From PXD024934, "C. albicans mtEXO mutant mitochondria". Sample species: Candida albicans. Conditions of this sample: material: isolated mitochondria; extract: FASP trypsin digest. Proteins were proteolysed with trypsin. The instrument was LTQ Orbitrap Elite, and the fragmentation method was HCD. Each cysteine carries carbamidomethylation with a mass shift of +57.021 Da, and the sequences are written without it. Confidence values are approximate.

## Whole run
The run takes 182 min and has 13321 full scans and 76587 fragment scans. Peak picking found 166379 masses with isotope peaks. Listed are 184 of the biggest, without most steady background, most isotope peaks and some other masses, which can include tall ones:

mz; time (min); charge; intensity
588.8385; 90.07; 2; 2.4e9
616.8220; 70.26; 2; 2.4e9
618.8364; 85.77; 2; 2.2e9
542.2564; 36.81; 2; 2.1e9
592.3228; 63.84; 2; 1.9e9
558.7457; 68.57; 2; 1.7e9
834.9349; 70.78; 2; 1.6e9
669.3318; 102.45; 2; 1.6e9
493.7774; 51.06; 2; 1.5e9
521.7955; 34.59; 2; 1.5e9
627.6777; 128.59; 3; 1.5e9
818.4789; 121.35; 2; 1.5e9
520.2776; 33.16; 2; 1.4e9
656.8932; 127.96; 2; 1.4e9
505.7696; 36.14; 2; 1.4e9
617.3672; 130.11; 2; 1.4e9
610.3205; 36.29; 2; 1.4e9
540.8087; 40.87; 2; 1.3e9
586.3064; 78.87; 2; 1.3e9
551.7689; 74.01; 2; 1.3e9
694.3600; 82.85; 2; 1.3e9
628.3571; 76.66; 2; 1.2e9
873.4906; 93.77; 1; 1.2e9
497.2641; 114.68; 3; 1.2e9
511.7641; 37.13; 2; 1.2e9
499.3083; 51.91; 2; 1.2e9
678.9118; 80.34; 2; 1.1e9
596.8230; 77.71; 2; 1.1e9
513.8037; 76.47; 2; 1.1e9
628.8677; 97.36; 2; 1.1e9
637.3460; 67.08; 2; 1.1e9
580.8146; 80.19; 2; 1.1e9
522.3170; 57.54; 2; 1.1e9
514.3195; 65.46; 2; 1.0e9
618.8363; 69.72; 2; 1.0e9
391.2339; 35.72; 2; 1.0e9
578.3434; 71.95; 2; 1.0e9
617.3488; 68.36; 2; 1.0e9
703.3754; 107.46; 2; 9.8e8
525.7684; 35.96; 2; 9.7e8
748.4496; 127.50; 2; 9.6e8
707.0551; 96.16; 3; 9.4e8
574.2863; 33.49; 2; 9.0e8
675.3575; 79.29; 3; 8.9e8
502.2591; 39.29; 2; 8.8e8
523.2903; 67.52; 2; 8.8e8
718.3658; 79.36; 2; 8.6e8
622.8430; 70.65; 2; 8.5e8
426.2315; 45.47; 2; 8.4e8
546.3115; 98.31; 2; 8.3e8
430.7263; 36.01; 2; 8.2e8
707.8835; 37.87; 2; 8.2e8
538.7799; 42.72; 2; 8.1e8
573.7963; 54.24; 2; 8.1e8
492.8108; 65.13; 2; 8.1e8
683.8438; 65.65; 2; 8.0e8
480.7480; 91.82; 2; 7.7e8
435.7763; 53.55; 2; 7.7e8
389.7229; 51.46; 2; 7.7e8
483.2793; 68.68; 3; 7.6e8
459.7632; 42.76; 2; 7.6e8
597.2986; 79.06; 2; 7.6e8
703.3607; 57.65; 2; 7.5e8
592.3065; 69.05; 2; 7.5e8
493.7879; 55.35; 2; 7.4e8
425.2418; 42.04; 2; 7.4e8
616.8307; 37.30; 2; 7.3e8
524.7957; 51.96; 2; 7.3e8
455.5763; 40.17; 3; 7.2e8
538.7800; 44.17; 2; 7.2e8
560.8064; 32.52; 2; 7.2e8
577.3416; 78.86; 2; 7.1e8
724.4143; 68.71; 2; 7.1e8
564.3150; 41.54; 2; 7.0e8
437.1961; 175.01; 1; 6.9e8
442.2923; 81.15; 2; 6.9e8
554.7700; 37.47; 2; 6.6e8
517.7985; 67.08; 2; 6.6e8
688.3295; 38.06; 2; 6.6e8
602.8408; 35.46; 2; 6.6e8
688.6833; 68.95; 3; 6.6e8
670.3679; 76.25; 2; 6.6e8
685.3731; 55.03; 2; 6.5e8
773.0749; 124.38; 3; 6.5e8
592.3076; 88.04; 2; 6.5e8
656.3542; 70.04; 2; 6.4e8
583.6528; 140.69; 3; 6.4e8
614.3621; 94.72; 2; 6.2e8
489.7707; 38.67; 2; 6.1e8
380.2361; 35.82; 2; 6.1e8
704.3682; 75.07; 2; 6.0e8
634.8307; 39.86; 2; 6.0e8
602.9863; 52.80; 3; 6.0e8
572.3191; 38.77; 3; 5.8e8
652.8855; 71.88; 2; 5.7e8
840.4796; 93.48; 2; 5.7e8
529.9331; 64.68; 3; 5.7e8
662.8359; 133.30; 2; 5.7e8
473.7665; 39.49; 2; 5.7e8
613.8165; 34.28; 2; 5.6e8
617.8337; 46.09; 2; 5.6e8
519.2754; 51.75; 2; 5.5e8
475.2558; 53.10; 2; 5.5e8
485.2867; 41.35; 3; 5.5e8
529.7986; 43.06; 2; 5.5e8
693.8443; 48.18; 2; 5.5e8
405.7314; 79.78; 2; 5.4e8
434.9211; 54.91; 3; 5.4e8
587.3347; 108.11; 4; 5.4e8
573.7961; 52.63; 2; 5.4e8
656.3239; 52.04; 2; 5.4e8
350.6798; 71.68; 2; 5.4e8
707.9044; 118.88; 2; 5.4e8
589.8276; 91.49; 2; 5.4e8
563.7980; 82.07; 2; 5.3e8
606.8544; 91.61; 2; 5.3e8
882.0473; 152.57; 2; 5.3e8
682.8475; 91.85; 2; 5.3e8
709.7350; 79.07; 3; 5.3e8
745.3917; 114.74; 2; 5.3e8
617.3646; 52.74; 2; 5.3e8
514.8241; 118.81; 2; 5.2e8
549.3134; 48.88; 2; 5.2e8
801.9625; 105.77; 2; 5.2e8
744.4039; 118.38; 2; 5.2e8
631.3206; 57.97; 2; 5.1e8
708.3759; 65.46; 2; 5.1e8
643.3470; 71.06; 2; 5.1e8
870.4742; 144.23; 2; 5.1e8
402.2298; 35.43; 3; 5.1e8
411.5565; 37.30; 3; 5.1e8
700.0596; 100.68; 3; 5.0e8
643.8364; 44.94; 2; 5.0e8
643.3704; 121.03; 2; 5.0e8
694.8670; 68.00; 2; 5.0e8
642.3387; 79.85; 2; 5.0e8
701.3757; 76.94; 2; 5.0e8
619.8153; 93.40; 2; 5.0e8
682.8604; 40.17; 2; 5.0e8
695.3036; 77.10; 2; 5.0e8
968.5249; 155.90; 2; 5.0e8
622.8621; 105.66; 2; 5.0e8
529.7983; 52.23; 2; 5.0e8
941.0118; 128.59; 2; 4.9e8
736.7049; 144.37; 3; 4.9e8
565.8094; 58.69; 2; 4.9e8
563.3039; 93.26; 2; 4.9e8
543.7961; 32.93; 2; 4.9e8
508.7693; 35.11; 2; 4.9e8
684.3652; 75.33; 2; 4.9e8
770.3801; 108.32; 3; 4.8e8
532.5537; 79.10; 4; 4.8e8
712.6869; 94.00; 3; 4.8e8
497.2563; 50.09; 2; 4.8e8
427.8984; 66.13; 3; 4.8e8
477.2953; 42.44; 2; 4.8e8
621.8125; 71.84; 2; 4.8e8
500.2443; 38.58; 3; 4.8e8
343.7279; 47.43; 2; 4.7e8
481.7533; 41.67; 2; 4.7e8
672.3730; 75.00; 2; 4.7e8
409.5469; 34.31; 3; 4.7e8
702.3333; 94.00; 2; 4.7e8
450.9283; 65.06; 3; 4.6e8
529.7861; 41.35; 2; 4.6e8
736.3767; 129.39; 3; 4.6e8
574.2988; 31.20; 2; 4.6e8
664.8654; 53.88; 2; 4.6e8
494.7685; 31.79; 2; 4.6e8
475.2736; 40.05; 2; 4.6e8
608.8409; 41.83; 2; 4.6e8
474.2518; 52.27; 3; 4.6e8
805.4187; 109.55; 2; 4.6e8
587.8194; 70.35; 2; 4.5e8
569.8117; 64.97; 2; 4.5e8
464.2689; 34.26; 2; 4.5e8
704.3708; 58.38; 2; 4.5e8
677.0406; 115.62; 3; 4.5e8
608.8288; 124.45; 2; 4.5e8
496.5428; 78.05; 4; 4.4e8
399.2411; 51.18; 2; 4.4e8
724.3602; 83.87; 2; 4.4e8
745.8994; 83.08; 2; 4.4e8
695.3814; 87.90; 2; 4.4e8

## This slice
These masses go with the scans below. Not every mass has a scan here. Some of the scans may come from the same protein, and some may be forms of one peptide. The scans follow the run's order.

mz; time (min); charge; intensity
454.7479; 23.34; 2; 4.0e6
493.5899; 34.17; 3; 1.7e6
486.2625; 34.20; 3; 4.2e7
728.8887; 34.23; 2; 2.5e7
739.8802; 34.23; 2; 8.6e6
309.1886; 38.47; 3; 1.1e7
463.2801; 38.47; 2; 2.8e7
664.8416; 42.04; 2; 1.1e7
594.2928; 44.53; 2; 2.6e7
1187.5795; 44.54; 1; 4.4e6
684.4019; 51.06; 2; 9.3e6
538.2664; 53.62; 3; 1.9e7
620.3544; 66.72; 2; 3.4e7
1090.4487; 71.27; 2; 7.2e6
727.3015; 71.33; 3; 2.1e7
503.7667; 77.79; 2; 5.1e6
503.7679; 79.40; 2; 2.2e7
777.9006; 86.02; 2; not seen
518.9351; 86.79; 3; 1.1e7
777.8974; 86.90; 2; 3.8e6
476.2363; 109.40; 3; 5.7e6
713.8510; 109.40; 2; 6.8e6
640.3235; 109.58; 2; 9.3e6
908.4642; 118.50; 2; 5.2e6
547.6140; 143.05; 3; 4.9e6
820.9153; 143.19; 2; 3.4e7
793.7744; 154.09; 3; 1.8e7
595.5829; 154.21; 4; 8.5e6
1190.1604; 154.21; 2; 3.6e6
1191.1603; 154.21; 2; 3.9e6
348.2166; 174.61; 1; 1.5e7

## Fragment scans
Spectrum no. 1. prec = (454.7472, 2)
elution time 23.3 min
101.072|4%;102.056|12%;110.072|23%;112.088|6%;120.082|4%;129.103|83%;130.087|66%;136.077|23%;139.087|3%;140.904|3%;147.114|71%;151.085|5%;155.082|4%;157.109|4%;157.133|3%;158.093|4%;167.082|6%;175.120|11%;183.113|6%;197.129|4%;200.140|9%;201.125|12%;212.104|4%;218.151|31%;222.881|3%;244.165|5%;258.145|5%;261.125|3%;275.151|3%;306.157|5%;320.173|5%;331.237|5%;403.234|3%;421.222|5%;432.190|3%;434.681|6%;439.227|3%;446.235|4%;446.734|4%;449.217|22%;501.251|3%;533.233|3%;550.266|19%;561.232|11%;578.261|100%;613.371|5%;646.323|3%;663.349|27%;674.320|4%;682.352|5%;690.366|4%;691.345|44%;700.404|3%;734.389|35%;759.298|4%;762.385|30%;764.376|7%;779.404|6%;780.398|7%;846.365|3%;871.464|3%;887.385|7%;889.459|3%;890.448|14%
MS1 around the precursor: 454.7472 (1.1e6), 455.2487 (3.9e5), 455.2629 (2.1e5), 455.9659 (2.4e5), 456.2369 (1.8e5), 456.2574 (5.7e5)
Call: RYEELAK
Probability correct: 99%
Peaks accounted for:
b4 578.261
y1-H2O 129.103
y1 147.114
y1-NH3 130.087
b5 691.345
a6 734.389
y2 218.151
b6 762.385
a5 663.349
imm(Y) 136.077
b3 449.217
a4 550.266
y2-NH3 201.125
imm(E) 102.056
b4-NH3 561.232
y2-H2O 200.140
imm(R-NH3) 112.088
y3 331.237
a3 421.222
b2 320.173
b5-NH3 674.320
parent-NH3++ isotope 446.734
parent-NH3++ 446.235
b3-NH3 432.190

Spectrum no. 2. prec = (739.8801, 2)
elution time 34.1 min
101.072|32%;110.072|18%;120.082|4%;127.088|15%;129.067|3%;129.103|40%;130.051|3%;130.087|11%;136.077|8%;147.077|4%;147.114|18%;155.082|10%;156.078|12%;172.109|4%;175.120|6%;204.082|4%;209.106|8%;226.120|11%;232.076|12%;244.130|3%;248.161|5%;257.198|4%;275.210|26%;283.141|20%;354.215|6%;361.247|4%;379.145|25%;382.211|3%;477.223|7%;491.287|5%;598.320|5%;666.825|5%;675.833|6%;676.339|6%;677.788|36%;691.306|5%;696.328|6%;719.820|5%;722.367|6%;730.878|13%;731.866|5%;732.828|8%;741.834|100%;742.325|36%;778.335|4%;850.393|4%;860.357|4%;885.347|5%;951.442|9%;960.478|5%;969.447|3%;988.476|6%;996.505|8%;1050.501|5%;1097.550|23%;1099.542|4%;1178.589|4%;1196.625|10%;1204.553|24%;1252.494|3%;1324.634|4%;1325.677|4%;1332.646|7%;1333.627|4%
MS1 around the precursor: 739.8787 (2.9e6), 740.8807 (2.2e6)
Call: GPQVTGESPITDKK + a sodium ion in place of a proton (+21.982 Da) (site open)
Probability correct: 85%
Peaks accounted for:
y1-H2O 129.103
imm(Q) 101.072
y2 275.210
b12 1204.553
y10 1097.550
b3 283.141
y1 147.114
a2 127.088
parent-H2O++ 730.878
y1-NH3 130.087
y11 1196.625
b2 155.082
y9 996.505
b13 1332.646
a4 354.215
b10 988.476
a10 960.478
b13++ 666.825
b7 691.306
y4 491.287
y2-H2O 257.198
b8 778.335
b4 382.211

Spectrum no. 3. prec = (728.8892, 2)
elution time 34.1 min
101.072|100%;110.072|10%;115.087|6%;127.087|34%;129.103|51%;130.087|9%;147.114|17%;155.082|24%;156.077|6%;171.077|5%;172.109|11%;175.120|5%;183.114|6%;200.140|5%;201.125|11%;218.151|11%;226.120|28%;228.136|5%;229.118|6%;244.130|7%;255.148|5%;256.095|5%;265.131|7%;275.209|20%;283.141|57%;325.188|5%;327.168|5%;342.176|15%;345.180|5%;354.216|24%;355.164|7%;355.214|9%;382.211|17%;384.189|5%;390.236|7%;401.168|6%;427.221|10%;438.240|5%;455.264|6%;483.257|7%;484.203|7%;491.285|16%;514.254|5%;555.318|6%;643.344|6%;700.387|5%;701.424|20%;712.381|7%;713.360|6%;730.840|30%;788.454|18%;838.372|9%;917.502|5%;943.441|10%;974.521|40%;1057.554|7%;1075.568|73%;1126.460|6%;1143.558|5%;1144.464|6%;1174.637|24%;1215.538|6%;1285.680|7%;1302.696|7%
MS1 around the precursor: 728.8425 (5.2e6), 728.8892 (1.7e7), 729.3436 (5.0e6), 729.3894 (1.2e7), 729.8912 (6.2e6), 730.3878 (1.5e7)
Compared with scan 2, the neutral mass is about 21.98 Da lighter. Shared peaks include scan 2's b2, b3, b4, y1, y2 and y4. Moved by the same mass: scan 2's y9 to 974.521, y10 to 1075.568, y11 to 1174.637.
Call: GPQVTGESPITDKK
Probability correct: 99%
Peaks accounted for:
imm(Q) 101.072
y10 1075.568
b3 283.141
y1-H2O 129.103
y9 974.521
a2 127.087
internal PQ 226.120
y11 1174.637
b2 155.082
a4 354.216
y2 275.209
y6 701.424
y7 788.454
y1 147.114
b4 382.211
y4 491.285
internal VT 201.125
internal ESPI 427.221
y1-NH3 130.087
b5 483.257
internal DK 244.130
y12-NH3 1285.680
y3 390.236
y10-H2O 1057.554
y12 1302.696
b3-H2O 265.131
internal PITDK 555.318
internal VT-H2O 183.114
a5 455.264
y12-NH3++ 643.344
internal QV-CO 200.140
y8 917.502
internal QV 228.136
internal TDK-H2O 327.168
internal TDK 345.180
a3 255.148
internal PQV 325.188

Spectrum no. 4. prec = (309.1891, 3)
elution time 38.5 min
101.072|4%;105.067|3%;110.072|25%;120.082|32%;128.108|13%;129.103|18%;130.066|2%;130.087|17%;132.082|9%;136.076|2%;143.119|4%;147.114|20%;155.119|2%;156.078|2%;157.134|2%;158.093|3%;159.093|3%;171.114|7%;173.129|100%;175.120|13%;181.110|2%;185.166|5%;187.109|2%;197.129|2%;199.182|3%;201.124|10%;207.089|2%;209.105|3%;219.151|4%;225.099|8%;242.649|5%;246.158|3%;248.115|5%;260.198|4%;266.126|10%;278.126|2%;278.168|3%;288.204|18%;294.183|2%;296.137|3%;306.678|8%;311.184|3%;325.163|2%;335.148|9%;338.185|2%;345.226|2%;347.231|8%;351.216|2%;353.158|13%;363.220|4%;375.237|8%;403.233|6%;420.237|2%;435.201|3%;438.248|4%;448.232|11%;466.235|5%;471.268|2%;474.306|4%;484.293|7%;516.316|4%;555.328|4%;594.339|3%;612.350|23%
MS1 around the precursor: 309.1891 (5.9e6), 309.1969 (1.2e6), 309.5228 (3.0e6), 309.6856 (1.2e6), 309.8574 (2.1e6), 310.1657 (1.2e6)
Call: SILGAHSIK
Probability correct: 99%
Peaks accounted for:
a2 173.129
imm(H) 110.072
y6 612.350
y1 147.114
y1-H2O 129.103
y1-NH3 130.087
internal GAHS 353.158
internal GAH 266.126
b2 201.124
y6++ 306.678
y3 347.231
internal HS 225.099
internal LG 171.114
y4 484.293
y4++ 242.649
y7++ 363.220
internal LG-CO 143.119
y5 555.328
y2 260.198
internal AH 209.105
y6-H2O 594.339
y5++ 278.168
internal AHS 296.137
internal HSI 338.185
internal HS-H2O 207.089
internal AHS-H2O 278.126
internal AH-CO 181.110

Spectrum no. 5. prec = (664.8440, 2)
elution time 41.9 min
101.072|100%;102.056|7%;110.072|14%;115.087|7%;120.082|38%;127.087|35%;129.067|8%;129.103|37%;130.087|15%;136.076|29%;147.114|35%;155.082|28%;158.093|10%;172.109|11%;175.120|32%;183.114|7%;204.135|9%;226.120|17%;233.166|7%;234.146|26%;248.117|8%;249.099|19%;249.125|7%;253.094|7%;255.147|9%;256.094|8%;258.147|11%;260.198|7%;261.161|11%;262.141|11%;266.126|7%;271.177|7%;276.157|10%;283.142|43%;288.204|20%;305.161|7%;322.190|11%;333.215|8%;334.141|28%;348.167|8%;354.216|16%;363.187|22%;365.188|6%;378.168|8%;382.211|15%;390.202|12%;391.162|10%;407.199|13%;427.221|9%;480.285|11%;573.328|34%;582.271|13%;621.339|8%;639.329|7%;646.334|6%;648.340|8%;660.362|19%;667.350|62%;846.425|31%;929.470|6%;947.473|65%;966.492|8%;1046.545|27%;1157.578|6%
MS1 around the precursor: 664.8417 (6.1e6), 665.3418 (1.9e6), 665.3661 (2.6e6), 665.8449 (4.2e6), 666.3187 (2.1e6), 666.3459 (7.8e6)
Relative to scan 3, this peptide measures about 128.09 Da lighter. The peaks in common include scan 3's b2, b3, b4 and y1. Moved by the same mass: that scan's y3 to 262.141 (y2 here), y4 to 363.187 (y3 here), y6 to 573.328 (y5 here), y7 to 660.362 (y6 here), y9 to 846.425 (y8 here).
Call: GPQVTGESPITDK
Probability correct: 99%
Peaks accounted for:
imm(Q) 101.072
y9 947.473
b3 283.142
y1-H2O 129.103
y1 147.114
a2 127.087
y5 573.328
y8 846.425
b2 155.082
y10 1046.545
y3 363.187
y6 660.362
a4 354.216
y1-NH3 130.087
b4 382.211
y2 262.141
internal VTG 258.147
internal ESPI 427.221
a3 255.147
b10 966.492
imm(E) 102.056
y9-H2O 929.470
y11-NH3 1157.578
b4-NH3 365.188

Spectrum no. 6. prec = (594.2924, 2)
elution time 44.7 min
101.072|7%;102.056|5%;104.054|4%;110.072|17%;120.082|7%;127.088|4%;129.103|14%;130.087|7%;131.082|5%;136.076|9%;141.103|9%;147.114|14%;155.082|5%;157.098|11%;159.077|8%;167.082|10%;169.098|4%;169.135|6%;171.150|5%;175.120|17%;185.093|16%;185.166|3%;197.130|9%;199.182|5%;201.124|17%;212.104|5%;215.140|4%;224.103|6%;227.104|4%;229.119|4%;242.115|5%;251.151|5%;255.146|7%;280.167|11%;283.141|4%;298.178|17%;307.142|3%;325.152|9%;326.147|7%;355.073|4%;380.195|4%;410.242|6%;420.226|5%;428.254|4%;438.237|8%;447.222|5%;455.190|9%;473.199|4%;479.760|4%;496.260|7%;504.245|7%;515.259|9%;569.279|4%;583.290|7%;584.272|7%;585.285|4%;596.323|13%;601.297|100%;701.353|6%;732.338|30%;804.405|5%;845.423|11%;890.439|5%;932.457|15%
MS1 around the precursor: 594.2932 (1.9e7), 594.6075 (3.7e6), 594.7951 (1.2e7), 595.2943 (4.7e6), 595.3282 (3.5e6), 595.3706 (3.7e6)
Call: TGPSLMPGGNEK
Probability correct: 99%
Peaks accounted for:
y6 601.297
y7 732.338
internal PSL 298.178
internal SL 201.124
internal PS 185.093
y9 932.457
y1-H2O 129.103
y1 147.114
internal PSL-H2O 280.167
y8 845.423
internal PS-CO 157.098
internal PS-H2O 167.082
y10++ 515.259
internal PGGNE 455.190
b4-H2O 325.152
b5-H2O 438.237
b2 159.077
y6-NH3 584.272
y5 504.245
internal PGGN 326.147
y6-H2O 583.290
y1-NH3 130.087
internal GPS-H2O 224.103
internal GP 155.082
a2 131.082
internal PGG 212.104
y4 447.222
internal GPS 242.115
imm(E) 102.056
internal GP-CO 127.088
parent-H2O++ 585.285
imm(M) 104.054
b6-H2O 569.279

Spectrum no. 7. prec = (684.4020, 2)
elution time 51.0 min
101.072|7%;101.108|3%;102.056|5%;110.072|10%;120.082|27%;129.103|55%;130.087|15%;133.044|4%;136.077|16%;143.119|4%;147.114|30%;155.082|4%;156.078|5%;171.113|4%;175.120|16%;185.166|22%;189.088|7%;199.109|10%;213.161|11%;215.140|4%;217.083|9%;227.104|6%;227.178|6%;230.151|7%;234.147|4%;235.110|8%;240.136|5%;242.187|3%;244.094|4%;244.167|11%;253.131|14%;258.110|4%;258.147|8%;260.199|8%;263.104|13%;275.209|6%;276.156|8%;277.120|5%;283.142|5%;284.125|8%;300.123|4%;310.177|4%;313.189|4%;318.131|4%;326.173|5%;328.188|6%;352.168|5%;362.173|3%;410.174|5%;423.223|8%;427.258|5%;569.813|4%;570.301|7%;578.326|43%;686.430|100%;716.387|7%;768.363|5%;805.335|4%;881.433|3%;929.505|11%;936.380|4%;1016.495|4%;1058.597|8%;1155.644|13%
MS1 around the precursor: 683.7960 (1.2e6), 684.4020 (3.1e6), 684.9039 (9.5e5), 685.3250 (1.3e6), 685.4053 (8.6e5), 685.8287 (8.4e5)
Call: VLPGQENELLKK
Probability correct: 70%
Peaks accounted for:
y1-H2O 129.103
y10++ 578.326
y1 147.114
a2 185.166
y1-NH3 130.087
y10 1155.644
b2 213.161
y9 1058.597
imm(Q) 101.072
y2 275.209
internal PGQ 283.142
imm(E) 102.056
y10-NH3++ 569.813
imm(K) 101.108

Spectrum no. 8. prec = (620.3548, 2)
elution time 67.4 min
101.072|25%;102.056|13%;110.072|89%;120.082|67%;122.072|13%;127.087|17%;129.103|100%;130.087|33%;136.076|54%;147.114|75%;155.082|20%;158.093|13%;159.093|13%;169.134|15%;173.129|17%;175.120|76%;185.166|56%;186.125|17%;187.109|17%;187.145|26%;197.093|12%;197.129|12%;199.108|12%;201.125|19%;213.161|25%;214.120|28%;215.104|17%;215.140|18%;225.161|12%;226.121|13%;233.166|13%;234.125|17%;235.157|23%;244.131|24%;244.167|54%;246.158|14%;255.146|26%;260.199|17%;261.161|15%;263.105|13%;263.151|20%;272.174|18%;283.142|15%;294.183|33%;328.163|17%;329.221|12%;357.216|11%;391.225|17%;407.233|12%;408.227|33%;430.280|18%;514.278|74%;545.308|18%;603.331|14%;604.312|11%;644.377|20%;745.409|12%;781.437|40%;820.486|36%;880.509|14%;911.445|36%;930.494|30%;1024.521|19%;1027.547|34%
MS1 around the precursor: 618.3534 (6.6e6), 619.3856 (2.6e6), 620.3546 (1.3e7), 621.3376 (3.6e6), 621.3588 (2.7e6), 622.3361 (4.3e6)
Call: VLPGQENELLK
Probability correct: 99%
Peaks accounted for:
y1-H2O 129.103
y1 147.114
y9++ 514.278
a2 185.166
y9 1027.547
y1-NH3 130.087
y8 930.494
imm(Q) 101.072
b2 213.161
y2 260.199
internal PGQ 283.142
imm(E) 102.056
y6 745.409

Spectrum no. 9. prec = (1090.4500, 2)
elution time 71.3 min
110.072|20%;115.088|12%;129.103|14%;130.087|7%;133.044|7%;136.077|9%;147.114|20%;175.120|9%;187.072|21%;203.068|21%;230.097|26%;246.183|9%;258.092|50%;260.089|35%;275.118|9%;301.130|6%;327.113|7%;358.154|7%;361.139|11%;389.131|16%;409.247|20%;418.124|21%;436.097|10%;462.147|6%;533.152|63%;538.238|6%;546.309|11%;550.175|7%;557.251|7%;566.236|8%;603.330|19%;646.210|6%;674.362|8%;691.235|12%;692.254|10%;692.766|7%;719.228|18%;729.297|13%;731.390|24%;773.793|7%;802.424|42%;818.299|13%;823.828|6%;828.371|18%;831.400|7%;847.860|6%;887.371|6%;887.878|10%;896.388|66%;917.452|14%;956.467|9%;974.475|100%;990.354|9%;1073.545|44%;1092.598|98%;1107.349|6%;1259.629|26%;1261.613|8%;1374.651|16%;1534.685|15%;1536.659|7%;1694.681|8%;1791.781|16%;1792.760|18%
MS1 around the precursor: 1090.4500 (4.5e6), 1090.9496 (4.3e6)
Call: SDGEPCCDWVGDAGAGHYVK
Probability correct: 99%
Peaks accounted for:
y10 974.475
y16++ 896.388
internal PCCD 533.152
internal PC 258.092
y11 1073.545
y8 802.424
b3 260.089
internal PC-CO 230.097
y12 1259.629
y7 731.390
internal PCC 418.124
b2 203.068
internal GE 187.072
y3 409.247
imm(H) 110.072
y1 147.114
y5 603.330
internal PCCDW 719.228
y16 1791.781
y13 1374.651
b4 389.131
y14 1534.685
y9 917.452
y1-H2O 129.103
internal PCCDWV 818.299
y4 546.309
a4 361.139
internal CCD 436.097
y16-NH3++ 887.878
imm(Y) 136.077
y10-H2O 956.467
y2 246.183
y6 674.362
imm(C(cam)) 133.044
y1-NH3 130.087
internal GHY 358.154
internal HY 301.130
internal CDW 462.147
y15++ 847.860
b9 1107.349

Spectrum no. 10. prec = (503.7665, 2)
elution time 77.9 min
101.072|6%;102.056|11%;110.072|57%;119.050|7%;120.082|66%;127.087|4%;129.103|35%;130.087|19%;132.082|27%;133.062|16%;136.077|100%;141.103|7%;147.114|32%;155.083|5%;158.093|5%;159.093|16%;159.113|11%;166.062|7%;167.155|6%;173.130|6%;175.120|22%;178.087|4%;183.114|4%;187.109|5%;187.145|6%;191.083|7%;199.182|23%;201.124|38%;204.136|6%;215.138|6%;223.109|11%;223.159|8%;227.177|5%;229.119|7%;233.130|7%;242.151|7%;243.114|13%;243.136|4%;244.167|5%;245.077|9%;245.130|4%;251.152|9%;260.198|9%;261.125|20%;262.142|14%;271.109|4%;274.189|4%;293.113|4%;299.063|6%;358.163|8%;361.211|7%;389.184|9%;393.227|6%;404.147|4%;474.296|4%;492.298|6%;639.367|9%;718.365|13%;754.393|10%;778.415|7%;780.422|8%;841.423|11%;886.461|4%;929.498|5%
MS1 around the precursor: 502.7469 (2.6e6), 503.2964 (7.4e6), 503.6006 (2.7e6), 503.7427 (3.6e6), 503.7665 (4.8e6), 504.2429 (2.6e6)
Call: none found

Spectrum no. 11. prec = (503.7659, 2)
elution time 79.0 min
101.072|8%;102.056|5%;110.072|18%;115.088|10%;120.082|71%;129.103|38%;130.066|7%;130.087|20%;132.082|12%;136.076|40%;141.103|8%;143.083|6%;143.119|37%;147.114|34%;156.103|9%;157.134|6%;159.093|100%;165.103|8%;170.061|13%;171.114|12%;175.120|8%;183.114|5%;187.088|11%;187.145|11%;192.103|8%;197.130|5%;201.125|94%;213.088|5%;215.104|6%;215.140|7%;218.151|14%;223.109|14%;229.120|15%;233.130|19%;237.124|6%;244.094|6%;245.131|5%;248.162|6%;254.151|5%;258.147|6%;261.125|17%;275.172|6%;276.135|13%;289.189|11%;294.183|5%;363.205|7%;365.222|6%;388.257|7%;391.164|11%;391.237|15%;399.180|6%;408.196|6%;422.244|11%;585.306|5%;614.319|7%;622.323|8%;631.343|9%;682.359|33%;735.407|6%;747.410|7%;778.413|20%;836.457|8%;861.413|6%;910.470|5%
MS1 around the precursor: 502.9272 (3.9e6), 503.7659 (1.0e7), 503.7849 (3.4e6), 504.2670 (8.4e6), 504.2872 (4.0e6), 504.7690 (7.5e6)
Call: DIFQDVAAK
Probability correct: 95%
Peaks accounted for:
a2 201.125
imm(F) 120.082
y1-H2O 129.103
y1 147.114
y7 778.413
y1-NH3 130.087
b2 229.120
y2 218.151
y3 289.189
internal FQD 391.164
y6 631.343
imm(Q) 101.072
y6-NH3 614.319
y4 388.257

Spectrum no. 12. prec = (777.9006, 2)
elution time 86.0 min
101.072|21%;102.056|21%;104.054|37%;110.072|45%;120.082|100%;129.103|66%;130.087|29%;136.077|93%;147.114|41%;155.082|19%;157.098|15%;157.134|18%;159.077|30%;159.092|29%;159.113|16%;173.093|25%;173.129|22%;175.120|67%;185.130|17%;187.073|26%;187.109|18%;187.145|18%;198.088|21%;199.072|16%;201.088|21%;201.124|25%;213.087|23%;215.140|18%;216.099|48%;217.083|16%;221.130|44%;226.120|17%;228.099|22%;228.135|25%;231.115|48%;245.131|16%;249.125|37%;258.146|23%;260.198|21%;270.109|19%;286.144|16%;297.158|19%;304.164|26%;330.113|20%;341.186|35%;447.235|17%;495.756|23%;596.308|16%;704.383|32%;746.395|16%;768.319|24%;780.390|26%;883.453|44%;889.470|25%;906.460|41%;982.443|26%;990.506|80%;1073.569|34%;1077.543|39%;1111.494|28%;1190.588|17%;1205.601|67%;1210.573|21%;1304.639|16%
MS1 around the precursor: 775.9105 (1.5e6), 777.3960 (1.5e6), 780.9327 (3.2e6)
Call: KDEWIHINWTGR
Probability correct: 90%
Peaks accounted for:
y1 175.120
imm(H) 110.072
y7 883.453
imm(W) 159.092
imm(E) 102.056
b2-H2O 226.120
y6 746.395

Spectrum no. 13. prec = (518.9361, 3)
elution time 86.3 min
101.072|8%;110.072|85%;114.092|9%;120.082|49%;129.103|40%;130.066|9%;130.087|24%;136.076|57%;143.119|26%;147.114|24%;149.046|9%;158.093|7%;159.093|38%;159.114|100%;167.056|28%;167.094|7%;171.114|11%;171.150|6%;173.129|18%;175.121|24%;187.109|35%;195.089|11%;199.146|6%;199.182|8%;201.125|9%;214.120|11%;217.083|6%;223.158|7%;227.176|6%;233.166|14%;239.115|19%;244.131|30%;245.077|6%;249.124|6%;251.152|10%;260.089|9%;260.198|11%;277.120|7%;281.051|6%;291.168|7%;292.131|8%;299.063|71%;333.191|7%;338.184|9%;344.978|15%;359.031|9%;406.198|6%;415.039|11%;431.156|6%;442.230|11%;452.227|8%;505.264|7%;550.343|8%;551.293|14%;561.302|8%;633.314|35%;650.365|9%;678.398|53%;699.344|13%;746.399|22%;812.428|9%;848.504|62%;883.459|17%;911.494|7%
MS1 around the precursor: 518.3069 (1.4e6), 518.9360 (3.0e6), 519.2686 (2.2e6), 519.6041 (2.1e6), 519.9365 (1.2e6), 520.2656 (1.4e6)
The same neutral mass as scan 12, in a different charge state and at about the same time. Shared peaks include that scan's y1, y6 and y7.
Call: KDEWIHINWTGR
Probability correct: 99%
Peaks accounted for:
imm(H) 110.072
imm(W) 159.093
y5 633.314
b2 244.131
y1 175.121
y6 746.399
y7 883.459
y7++ 442.230
y1-NH3 158.093
y3 333.191
internal DEW 431.156

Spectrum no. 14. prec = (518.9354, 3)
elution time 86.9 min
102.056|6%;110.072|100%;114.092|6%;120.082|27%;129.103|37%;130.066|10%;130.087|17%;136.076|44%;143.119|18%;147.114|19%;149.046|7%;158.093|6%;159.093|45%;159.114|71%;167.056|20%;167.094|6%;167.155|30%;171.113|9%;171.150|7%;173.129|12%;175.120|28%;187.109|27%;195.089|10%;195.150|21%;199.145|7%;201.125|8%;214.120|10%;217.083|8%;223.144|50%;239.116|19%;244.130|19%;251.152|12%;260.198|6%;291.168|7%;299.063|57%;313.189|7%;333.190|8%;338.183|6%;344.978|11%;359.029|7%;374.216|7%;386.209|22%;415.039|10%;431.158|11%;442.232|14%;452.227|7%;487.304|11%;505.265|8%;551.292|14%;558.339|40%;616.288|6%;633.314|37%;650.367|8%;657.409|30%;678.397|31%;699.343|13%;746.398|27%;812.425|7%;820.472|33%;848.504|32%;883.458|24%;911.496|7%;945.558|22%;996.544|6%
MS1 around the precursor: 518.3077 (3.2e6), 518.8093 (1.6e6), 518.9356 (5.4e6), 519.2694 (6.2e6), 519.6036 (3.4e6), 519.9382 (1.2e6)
The same precursor as scan 13. The peaks in common include that scan's b2, y1, y3, y5, y6, y7 and y7++.
Call: KDEWIHINWTGR
Probability correct: 99%
Peaks accounted for:
imm(H) 110.072
imm(W) 159.093
y5 633.314
y1 175.120
y6 746.398
y7 883.458
b2 244.130
y7++ 442.232
internal DEW 431.158
y3 333.190
imm(E) 102.056
y5-NH3 616.288
y8 996.544
y1-NH3 158.093

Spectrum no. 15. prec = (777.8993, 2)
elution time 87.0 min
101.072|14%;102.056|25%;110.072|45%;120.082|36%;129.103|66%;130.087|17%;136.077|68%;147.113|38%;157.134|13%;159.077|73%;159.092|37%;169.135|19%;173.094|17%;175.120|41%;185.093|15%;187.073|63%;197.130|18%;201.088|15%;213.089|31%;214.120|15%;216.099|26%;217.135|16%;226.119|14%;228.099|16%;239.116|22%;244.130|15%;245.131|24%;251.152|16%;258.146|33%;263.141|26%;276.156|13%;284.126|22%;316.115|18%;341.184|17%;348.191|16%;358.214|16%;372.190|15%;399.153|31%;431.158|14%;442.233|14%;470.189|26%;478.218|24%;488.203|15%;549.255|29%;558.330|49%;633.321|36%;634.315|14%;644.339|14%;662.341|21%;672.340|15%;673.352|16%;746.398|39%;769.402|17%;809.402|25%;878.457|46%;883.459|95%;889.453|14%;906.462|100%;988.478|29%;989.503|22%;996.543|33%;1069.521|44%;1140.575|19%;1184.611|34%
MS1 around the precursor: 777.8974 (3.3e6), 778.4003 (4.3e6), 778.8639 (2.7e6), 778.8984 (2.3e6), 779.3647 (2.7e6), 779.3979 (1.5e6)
Same neutral mass as scan 14, at another charge and at about the same time. The peaks in common include scan 14's b2, y1, y5, y6, y7, y7++ and y8.
Call: KDEWIHINWTGR
Probability correct: 99%
Peaks accounted for:
y7 883.459
imm(H) 110.072
y1 175.120
y6 746.398
imm(W) 159.092
y5 633.321
y8 996.543
imm(E) 102.056
b6 809.402
b2 244.130
b5 672.340
b2-H2O 226.119
y7++ 442.233
internal DEW 431.158
Another precursor seems to contribute: DAETAYPFLASDEK, 2+, precursor 778.86. Ions: y1 147.113, b2 187.073, y2 276.156, b3 316.115, y4 478.218, b5 488.203, y5 549.255, y6 662.341, y8 906.462, y9 1069.521

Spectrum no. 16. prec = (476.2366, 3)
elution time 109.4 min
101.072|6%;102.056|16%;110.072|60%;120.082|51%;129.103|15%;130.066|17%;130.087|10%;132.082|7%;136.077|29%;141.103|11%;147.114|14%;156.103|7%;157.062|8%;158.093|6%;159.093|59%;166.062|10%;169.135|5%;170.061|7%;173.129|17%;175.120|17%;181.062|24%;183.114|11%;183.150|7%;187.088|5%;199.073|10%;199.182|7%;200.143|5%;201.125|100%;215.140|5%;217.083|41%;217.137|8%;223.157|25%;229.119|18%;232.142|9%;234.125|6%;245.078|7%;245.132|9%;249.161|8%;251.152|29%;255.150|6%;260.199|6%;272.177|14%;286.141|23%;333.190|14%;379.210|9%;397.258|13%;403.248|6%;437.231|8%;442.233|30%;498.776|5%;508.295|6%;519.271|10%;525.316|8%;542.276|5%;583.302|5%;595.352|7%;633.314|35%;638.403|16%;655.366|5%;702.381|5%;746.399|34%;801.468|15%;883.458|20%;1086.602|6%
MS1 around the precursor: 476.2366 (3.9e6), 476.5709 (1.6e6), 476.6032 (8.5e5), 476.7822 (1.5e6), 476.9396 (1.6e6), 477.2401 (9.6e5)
Relative to scan 15, this peptide measures about 128.10 Da lighter. The peaks in common include scan 15's y1, y5, y6, y7 and y7++.
Call: DEWIHINWTGR
Probability correct: 99%
Peaks accounted for:
imm(H) 110.072
imm(W) 159.093
a2 217.083
y5 633.314
y6 746.399
y7++ 442.233
y7 883.458
y1 175.120
imm(E) 102.056
y3 333.190
y4 519.271
y2 232.142
internal WIH 437.231
b2 245.078
y1-NH3 158.093
y9-NH3++ 583.302
y8++ 498.776

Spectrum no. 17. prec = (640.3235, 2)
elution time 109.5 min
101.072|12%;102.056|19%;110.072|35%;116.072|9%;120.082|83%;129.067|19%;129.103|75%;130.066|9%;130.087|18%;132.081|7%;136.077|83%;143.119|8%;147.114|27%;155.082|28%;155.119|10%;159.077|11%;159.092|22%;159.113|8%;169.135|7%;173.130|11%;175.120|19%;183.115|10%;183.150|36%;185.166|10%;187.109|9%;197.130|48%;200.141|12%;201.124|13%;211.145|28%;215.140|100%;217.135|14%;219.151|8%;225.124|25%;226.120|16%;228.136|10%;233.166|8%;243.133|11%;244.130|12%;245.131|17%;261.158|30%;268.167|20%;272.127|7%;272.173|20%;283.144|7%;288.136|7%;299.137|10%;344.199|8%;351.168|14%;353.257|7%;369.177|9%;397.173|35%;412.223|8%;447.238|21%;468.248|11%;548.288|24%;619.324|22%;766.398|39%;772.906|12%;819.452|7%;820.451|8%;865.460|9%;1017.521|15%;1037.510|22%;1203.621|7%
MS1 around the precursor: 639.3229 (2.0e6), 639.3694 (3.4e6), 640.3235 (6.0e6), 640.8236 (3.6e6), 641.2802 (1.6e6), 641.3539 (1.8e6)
Call: EIGDVFATWNK
Probability correct: 99%
Peaks accounted for:
a2 215.140
imm(F) 120.082
y1-H2O 129.103
y6 766.398
b4-H2O 397.173
y2 261.158
y1 147.114
b2-H2O 225.124
y4 548.288
y5 619.324
y9 1037.510
imm(W) 159.092
y3 447.238
a1 102.056
y1-NH3 130.087
y2-NH3 244.130
b2 243.133
y7 865.460
internal TW 288.136
internal GDV 272.127

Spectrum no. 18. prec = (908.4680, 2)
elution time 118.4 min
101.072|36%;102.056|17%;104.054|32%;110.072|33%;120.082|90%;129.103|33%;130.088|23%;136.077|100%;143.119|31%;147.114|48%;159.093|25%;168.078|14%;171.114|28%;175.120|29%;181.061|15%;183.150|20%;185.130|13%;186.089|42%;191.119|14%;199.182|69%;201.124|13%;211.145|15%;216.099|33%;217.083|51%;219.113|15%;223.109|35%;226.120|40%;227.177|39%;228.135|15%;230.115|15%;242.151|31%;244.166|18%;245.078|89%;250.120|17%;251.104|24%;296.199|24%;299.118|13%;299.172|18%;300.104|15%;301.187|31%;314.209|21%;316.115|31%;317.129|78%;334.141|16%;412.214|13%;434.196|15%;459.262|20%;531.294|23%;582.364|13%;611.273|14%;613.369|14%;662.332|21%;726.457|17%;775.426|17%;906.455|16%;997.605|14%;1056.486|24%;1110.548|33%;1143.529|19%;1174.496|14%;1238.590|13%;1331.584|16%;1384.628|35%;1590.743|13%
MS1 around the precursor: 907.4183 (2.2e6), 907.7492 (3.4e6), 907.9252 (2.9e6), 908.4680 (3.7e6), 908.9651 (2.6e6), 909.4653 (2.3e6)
Call: IISYTQGFMLMNQAAK
Probability correct: 99%
Peaks accounted for:
imm(Y) 136.077
imm(F) 120.082
a2 199.182
y1 147.114
b2 227.177
imm(Q) 101.072
y1-H2O 129.103
y10 1110.548
imm(M) 104.054
b3-H2O 296.199
y1-NH3 130.088
y5 531.294
y6 662.332
b3 314.209
b4-H2O 459.262
y7 775.426
y8 906.455
y2-NH3 201.124

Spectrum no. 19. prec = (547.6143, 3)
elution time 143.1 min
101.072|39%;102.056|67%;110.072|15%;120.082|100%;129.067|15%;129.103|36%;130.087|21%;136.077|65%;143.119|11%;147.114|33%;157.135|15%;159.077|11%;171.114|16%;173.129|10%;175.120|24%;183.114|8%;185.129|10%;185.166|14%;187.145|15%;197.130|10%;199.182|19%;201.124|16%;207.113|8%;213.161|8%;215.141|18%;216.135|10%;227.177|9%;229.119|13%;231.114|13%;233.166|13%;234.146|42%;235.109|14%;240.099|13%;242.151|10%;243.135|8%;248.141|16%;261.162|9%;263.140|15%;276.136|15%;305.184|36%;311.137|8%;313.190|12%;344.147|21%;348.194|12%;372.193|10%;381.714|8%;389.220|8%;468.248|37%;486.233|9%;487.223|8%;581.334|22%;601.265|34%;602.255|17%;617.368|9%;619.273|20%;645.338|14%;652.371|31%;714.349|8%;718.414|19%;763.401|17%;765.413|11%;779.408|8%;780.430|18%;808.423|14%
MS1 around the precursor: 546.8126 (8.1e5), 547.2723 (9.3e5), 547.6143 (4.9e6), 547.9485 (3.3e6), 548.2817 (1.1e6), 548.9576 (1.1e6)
Call: QFIDDLEQALYASK
Probability correct: 99%
Peaks accounted for:
imm(F) 120.082
imm(E) 102.056
imm(Y) 136.077
y2 234.146
a1 101.072
y4 468.248
y1-H2O 129.103
y3 305.184
b5-H2O 601.265
y1 147.114
y6 652.371
y5 581.334
internal IDD 344.147
y1-NH3 130.087
b5 619.273
internal LE-CO 215.141
y7 780.430
y7-NH3 763.401
b5-NH3 602.255
internal ID-CO 201.124
a2 248.141
b2 276.136
internal AL-CO 157.135
internal YA 235.109
internal ID 229.119
internal FI-CO 233.166
internal ALY 348.194
internal QAL 313.190
internal AS 159.077
b3-NH3 372.193
internal AL 185.129
y2-H2O 216.135
b4-H2O 486.233
internal FI 261.162
b3 389.220
b4-NH3 487.223
internal YA-CO 207.113
b6-H2O 714.349
y7-H2O++ 381.714
internal LE 243.135

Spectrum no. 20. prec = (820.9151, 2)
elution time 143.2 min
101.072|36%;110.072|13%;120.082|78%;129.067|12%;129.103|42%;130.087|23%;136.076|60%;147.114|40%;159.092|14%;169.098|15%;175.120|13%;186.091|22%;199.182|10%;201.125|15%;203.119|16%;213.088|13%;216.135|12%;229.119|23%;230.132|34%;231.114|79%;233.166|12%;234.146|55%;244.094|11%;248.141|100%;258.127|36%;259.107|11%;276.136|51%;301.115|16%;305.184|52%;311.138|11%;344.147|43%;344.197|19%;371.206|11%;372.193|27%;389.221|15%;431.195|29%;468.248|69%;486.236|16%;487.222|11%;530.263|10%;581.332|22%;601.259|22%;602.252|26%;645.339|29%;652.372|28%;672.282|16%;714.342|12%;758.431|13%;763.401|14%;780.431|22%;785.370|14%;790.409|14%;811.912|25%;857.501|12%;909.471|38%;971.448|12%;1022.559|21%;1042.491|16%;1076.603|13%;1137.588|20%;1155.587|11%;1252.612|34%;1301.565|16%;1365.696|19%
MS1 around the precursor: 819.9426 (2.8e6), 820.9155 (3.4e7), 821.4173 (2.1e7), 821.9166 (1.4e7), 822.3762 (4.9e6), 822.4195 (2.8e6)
The same neutral mass as scan 19, in a different charge state and at about the same time. The peaks in common include that scan's b3, y1, y2, y3, y4, y5, y6 and y7.
Call: QFIDDLEQALYASK
Probability correct: 99%
Peaks accounted for:
a2 248.141
imm(F) 120.082
y4 468.248
imm(Y) 136.076
y2 234.146
y3 305.184
b2 276.136
internal IDD 344.147
y1-H2O 129.103
y1 147.114
y8 909.471
a1 101.072
b2-H2O 258.127
y11 1252.612
y6 652.372
b3-NH3 372.193
b5-NH3 602.252
parent-H2O++ 811.912
y1-NH3 130.087
internal ID 229.119
y7 780.431
b5-H2O 601.259
y5 581.332
y9 1022.559
y10 1137.588
y12 1365.696
b9-H2O 1042.491
b4-H2O 486.236
b3 389.221
internal ID-CO 201.125
y7-NH3 763.401
b8-H2O 971.448
y2-H2O 216.135
b4-NH3 487.222
b2-NH3 259.107
b3-H2O 371.206

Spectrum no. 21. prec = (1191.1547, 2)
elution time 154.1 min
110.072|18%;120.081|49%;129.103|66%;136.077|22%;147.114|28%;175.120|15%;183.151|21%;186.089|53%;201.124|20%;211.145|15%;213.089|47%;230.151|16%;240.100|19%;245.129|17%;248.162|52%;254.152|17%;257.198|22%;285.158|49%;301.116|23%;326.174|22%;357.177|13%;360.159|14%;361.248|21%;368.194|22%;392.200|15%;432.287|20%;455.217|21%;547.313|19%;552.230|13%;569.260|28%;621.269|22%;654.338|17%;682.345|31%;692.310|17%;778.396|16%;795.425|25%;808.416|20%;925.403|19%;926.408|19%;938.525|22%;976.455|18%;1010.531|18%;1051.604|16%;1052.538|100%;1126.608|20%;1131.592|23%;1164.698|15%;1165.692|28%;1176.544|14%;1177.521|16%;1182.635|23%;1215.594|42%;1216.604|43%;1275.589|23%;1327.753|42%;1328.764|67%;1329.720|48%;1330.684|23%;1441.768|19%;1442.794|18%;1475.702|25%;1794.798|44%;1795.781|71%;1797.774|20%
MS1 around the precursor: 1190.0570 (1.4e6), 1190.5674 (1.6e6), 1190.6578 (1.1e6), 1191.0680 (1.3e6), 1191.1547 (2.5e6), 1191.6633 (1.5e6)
Call: KKPDLENLLLYPFFNDAITK as its M+2 isotope
Probability correct: 99%
Peaks accounted for:
y9 1052.538
b11 isotope 1328.764
y1-H2O 129.103
y2 248.162
imm(F) 120.081
y10 isotope 1216.604
b11 1327.753
y10 1215.594
y1 147.114
b10 isotope 1165.692
internal NDA 301.116
b2 257.198
internal PFFND 621.269
b8 938.525
imm(Y) 136.077
y3 361.248
y7 808.416
y4 432.287
y12 1441.768
y5 547.313
y2-H2O 230.151
b9 1051.604
b10 1164.698
internal LEN 357.177

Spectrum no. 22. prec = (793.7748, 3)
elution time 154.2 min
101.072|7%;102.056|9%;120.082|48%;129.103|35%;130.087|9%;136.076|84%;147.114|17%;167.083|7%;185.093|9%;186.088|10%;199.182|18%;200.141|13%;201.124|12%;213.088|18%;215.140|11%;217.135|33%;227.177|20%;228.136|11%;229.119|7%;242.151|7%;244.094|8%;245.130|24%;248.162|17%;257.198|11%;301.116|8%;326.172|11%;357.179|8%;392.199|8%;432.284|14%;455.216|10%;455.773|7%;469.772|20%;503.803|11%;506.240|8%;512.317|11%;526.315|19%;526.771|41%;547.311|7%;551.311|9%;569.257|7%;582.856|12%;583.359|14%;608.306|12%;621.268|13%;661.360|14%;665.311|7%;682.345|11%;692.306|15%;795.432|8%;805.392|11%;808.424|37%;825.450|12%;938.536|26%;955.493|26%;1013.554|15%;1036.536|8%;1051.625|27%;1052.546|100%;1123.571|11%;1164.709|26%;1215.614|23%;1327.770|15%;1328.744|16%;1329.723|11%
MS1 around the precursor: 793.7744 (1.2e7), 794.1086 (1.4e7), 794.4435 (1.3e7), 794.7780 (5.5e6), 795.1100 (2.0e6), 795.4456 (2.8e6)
Call: KKPDLENLLLYPFFNDAITK
Probability correct: 99%
Peaks accounted for:
y9 1052.546
imm(Y) 136.076
imm(F) 120.082
y7 808.424
b2++ 129.103
internal PF-CO 217.135
b9 1051.625
y8 955.493
b10 1164.709
b8 938.536
internal PF 245.130
y10 1215.614
b8++ 469.772
internal LL 227.177
b9++ 526.315
internal LL-CO 199.182
internal PD 213.088
y2 248.162
y1 147.114
b11 1327.770
internal PFFNDA 692.306
y4 432.284
b10++ isotope 583.359
y6 661.360
internal PFFND 621.268
internal NL-CO 200.141
b10++ 582.856
b7 825.450
y10++ 608.306
internal DL-CO 201.124
b2 257.198
internal PDLENL 682.345
internal IT 215.140
internal NL 228.136
internal PDL 326.172
internal PDLE 455.216
internal PD-CO 185.093
y1-NH3 130.087
imm(E) 102.056
internal NDA 301.116
internal EN 244.094
internal PFF 392.199
internal LEN 357.179
internal PFFN 506.240
internal DL 229.119
internal PDLEN 569.257
y5 547.311

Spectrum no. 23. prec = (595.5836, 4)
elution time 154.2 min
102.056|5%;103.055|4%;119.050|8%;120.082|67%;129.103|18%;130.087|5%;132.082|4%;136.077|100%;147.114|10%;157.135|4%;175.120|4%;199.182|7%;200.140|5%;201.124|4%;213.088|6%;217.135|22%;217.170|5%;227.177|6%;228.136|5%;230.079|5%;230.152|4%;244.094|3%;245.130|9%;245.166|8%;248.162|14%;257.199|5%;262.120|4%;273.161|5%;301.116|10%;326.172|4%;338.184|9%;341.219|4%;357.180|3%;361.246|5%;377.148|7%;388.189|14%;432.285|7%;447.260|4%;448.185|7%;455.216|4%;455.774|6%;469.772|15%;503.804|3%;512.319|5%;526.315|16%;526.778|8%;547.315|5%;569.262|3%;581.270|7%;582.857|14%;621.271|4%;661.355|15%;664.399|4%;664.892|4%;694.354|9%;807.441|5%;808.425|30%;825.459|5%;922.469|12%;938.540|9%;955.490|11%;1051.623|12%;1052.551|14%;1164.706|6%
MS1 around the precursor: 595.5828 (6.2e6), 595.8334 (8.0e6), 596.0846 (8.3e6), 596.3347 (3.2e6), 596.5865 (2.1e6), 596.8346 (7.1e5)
Same neutral mass as scan 22, in a different charge state and at about the same time. The peaks in common include that scan's y1, y2, y4, y5, y6, y7, y8 and y9.
Call: KKPDLENLLLYPFFNDAITK
Probability correct: 99%
Peaks accounted for:
imm(Y) 136.077
imm(F) 120.082
y7 808.425
internal PF-CO 217.135
b2++ 129.103
b9++ 526.315
y6 661.355
b8++ 469.772
y9 1052.551
b10++ 582.857
y2 248.162
b9 1051.623
y8 955.490
y1 147.114
internal NDA 301.116
internal PF 245.130
b8 938.540
y9++ 526.778
y4 432.285
internal FND 377.148
internal FNDA 448.185
internal LL-CO 199.182
b10 1164.706
internal LL 227.177
internal PD 213.088
b7-H2O 807.441
y5 547.315
y3 361.246
b7 825.459
internal NL-CO 200.140
y1-NH3 130.087
b2 257.199
imm(E) 102.056
internal ND 230.079
internal NL 228.136
internal PDL 326.172
internal NLL 341.219
internal FN 262.120
internal PDLE 455.216
y2-H2O 230.152
internal PFFND 621.271
internal LEN 357.180
internal PDLEN 569.262
internal EN 244.094

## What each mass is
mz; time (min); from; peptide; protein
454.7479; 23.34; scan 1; RYEELAK; DOR14
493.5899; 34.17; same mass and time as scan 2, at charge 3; GPQVTGESPITDKK plus a sodium ion in place of a proton (+21.982 Da), site not determined; DOR14
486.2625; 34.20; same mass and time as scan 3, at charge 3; GPQVTGESPITDKK; DOR14
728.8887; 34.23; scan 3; GPQVTGESPITDKK; DOR14
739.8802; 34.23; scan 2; GPQVTGESPITDKK and a sodium ion in place of a proton (+21.982 Da), position not fixed by the fragments; DOR14
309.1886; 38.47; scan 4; SILGAHSIK; DOR14
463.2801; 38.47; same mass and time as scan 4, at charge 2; SILGAHSIK; DOR14
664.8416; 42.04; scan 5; GPQVTGESPITDK; DOR14
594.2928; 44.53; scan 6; TGPSLMPGGNEK; DOR14
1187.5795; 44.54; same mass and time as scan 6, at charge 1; TGPSLMPGGNEK; DOR14
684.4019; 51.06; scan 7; VLPGQENELLKK (uncertain); DOR14, if the peptide is right
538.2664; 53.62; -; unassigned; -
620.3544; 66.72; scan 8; VLPGQENELLK; DOR14
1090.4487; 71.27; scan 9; SDGEPCCDWVGDAGAGHYVK; DOR14
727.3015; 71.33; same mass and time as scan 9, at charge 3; SDGEPCCDWVGDAGAGHYVK; DOR14
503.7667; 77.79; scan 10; unassigned; -
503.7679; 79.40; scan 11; DIFQDVAAK; a variant or close relative of DOR14
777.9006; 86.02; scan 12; KDEWIHINWTGR; DOR14
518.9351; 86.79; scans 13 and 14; KDEWIHINWTGR; DOR14
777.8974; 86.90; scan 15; KDEWIHINWTGR; DOR14
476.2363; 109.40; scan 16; DEWIHINWTGR; DOR14
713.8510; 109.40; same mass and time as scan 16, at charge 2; DEWIHINWTGR; DOR14
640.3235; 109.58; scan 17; EIGDVFATWNK; DOR14
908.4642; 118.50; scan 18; IISYTQGFMLMNQAAK; DOR14
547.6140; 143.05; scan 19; QFIDDLEQALYASK; DOR14
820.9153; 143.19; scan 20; QFIDDLEQALYASK; DOR14
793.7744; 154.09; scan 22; KKPDLENLLLYPFFNDAITK; DOR14
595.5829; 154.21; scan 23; KKPDLENLLLYPFFNDAITK; DOR14
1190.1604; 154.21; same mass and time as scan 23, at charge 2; KKPDLENLLLYPFFNDAITK; DOR14
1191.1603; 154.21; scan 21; KKPDLENLLLYPFFNDAITK as its M+2 isotope; DOR14
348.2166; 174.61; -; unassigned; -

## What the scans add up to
- Scans 1, 2, 3, 4, 5, 6, 8, 9, 11, 12, 13, 14, 15, 16, 17, 18, 19, 20, 21, 22 and 23: 14 peptides of 6-phosphogluconate dehydrogenase, decarboxylating (DOR14, O13287) or of its close relatives. Scan 7 may belong here too.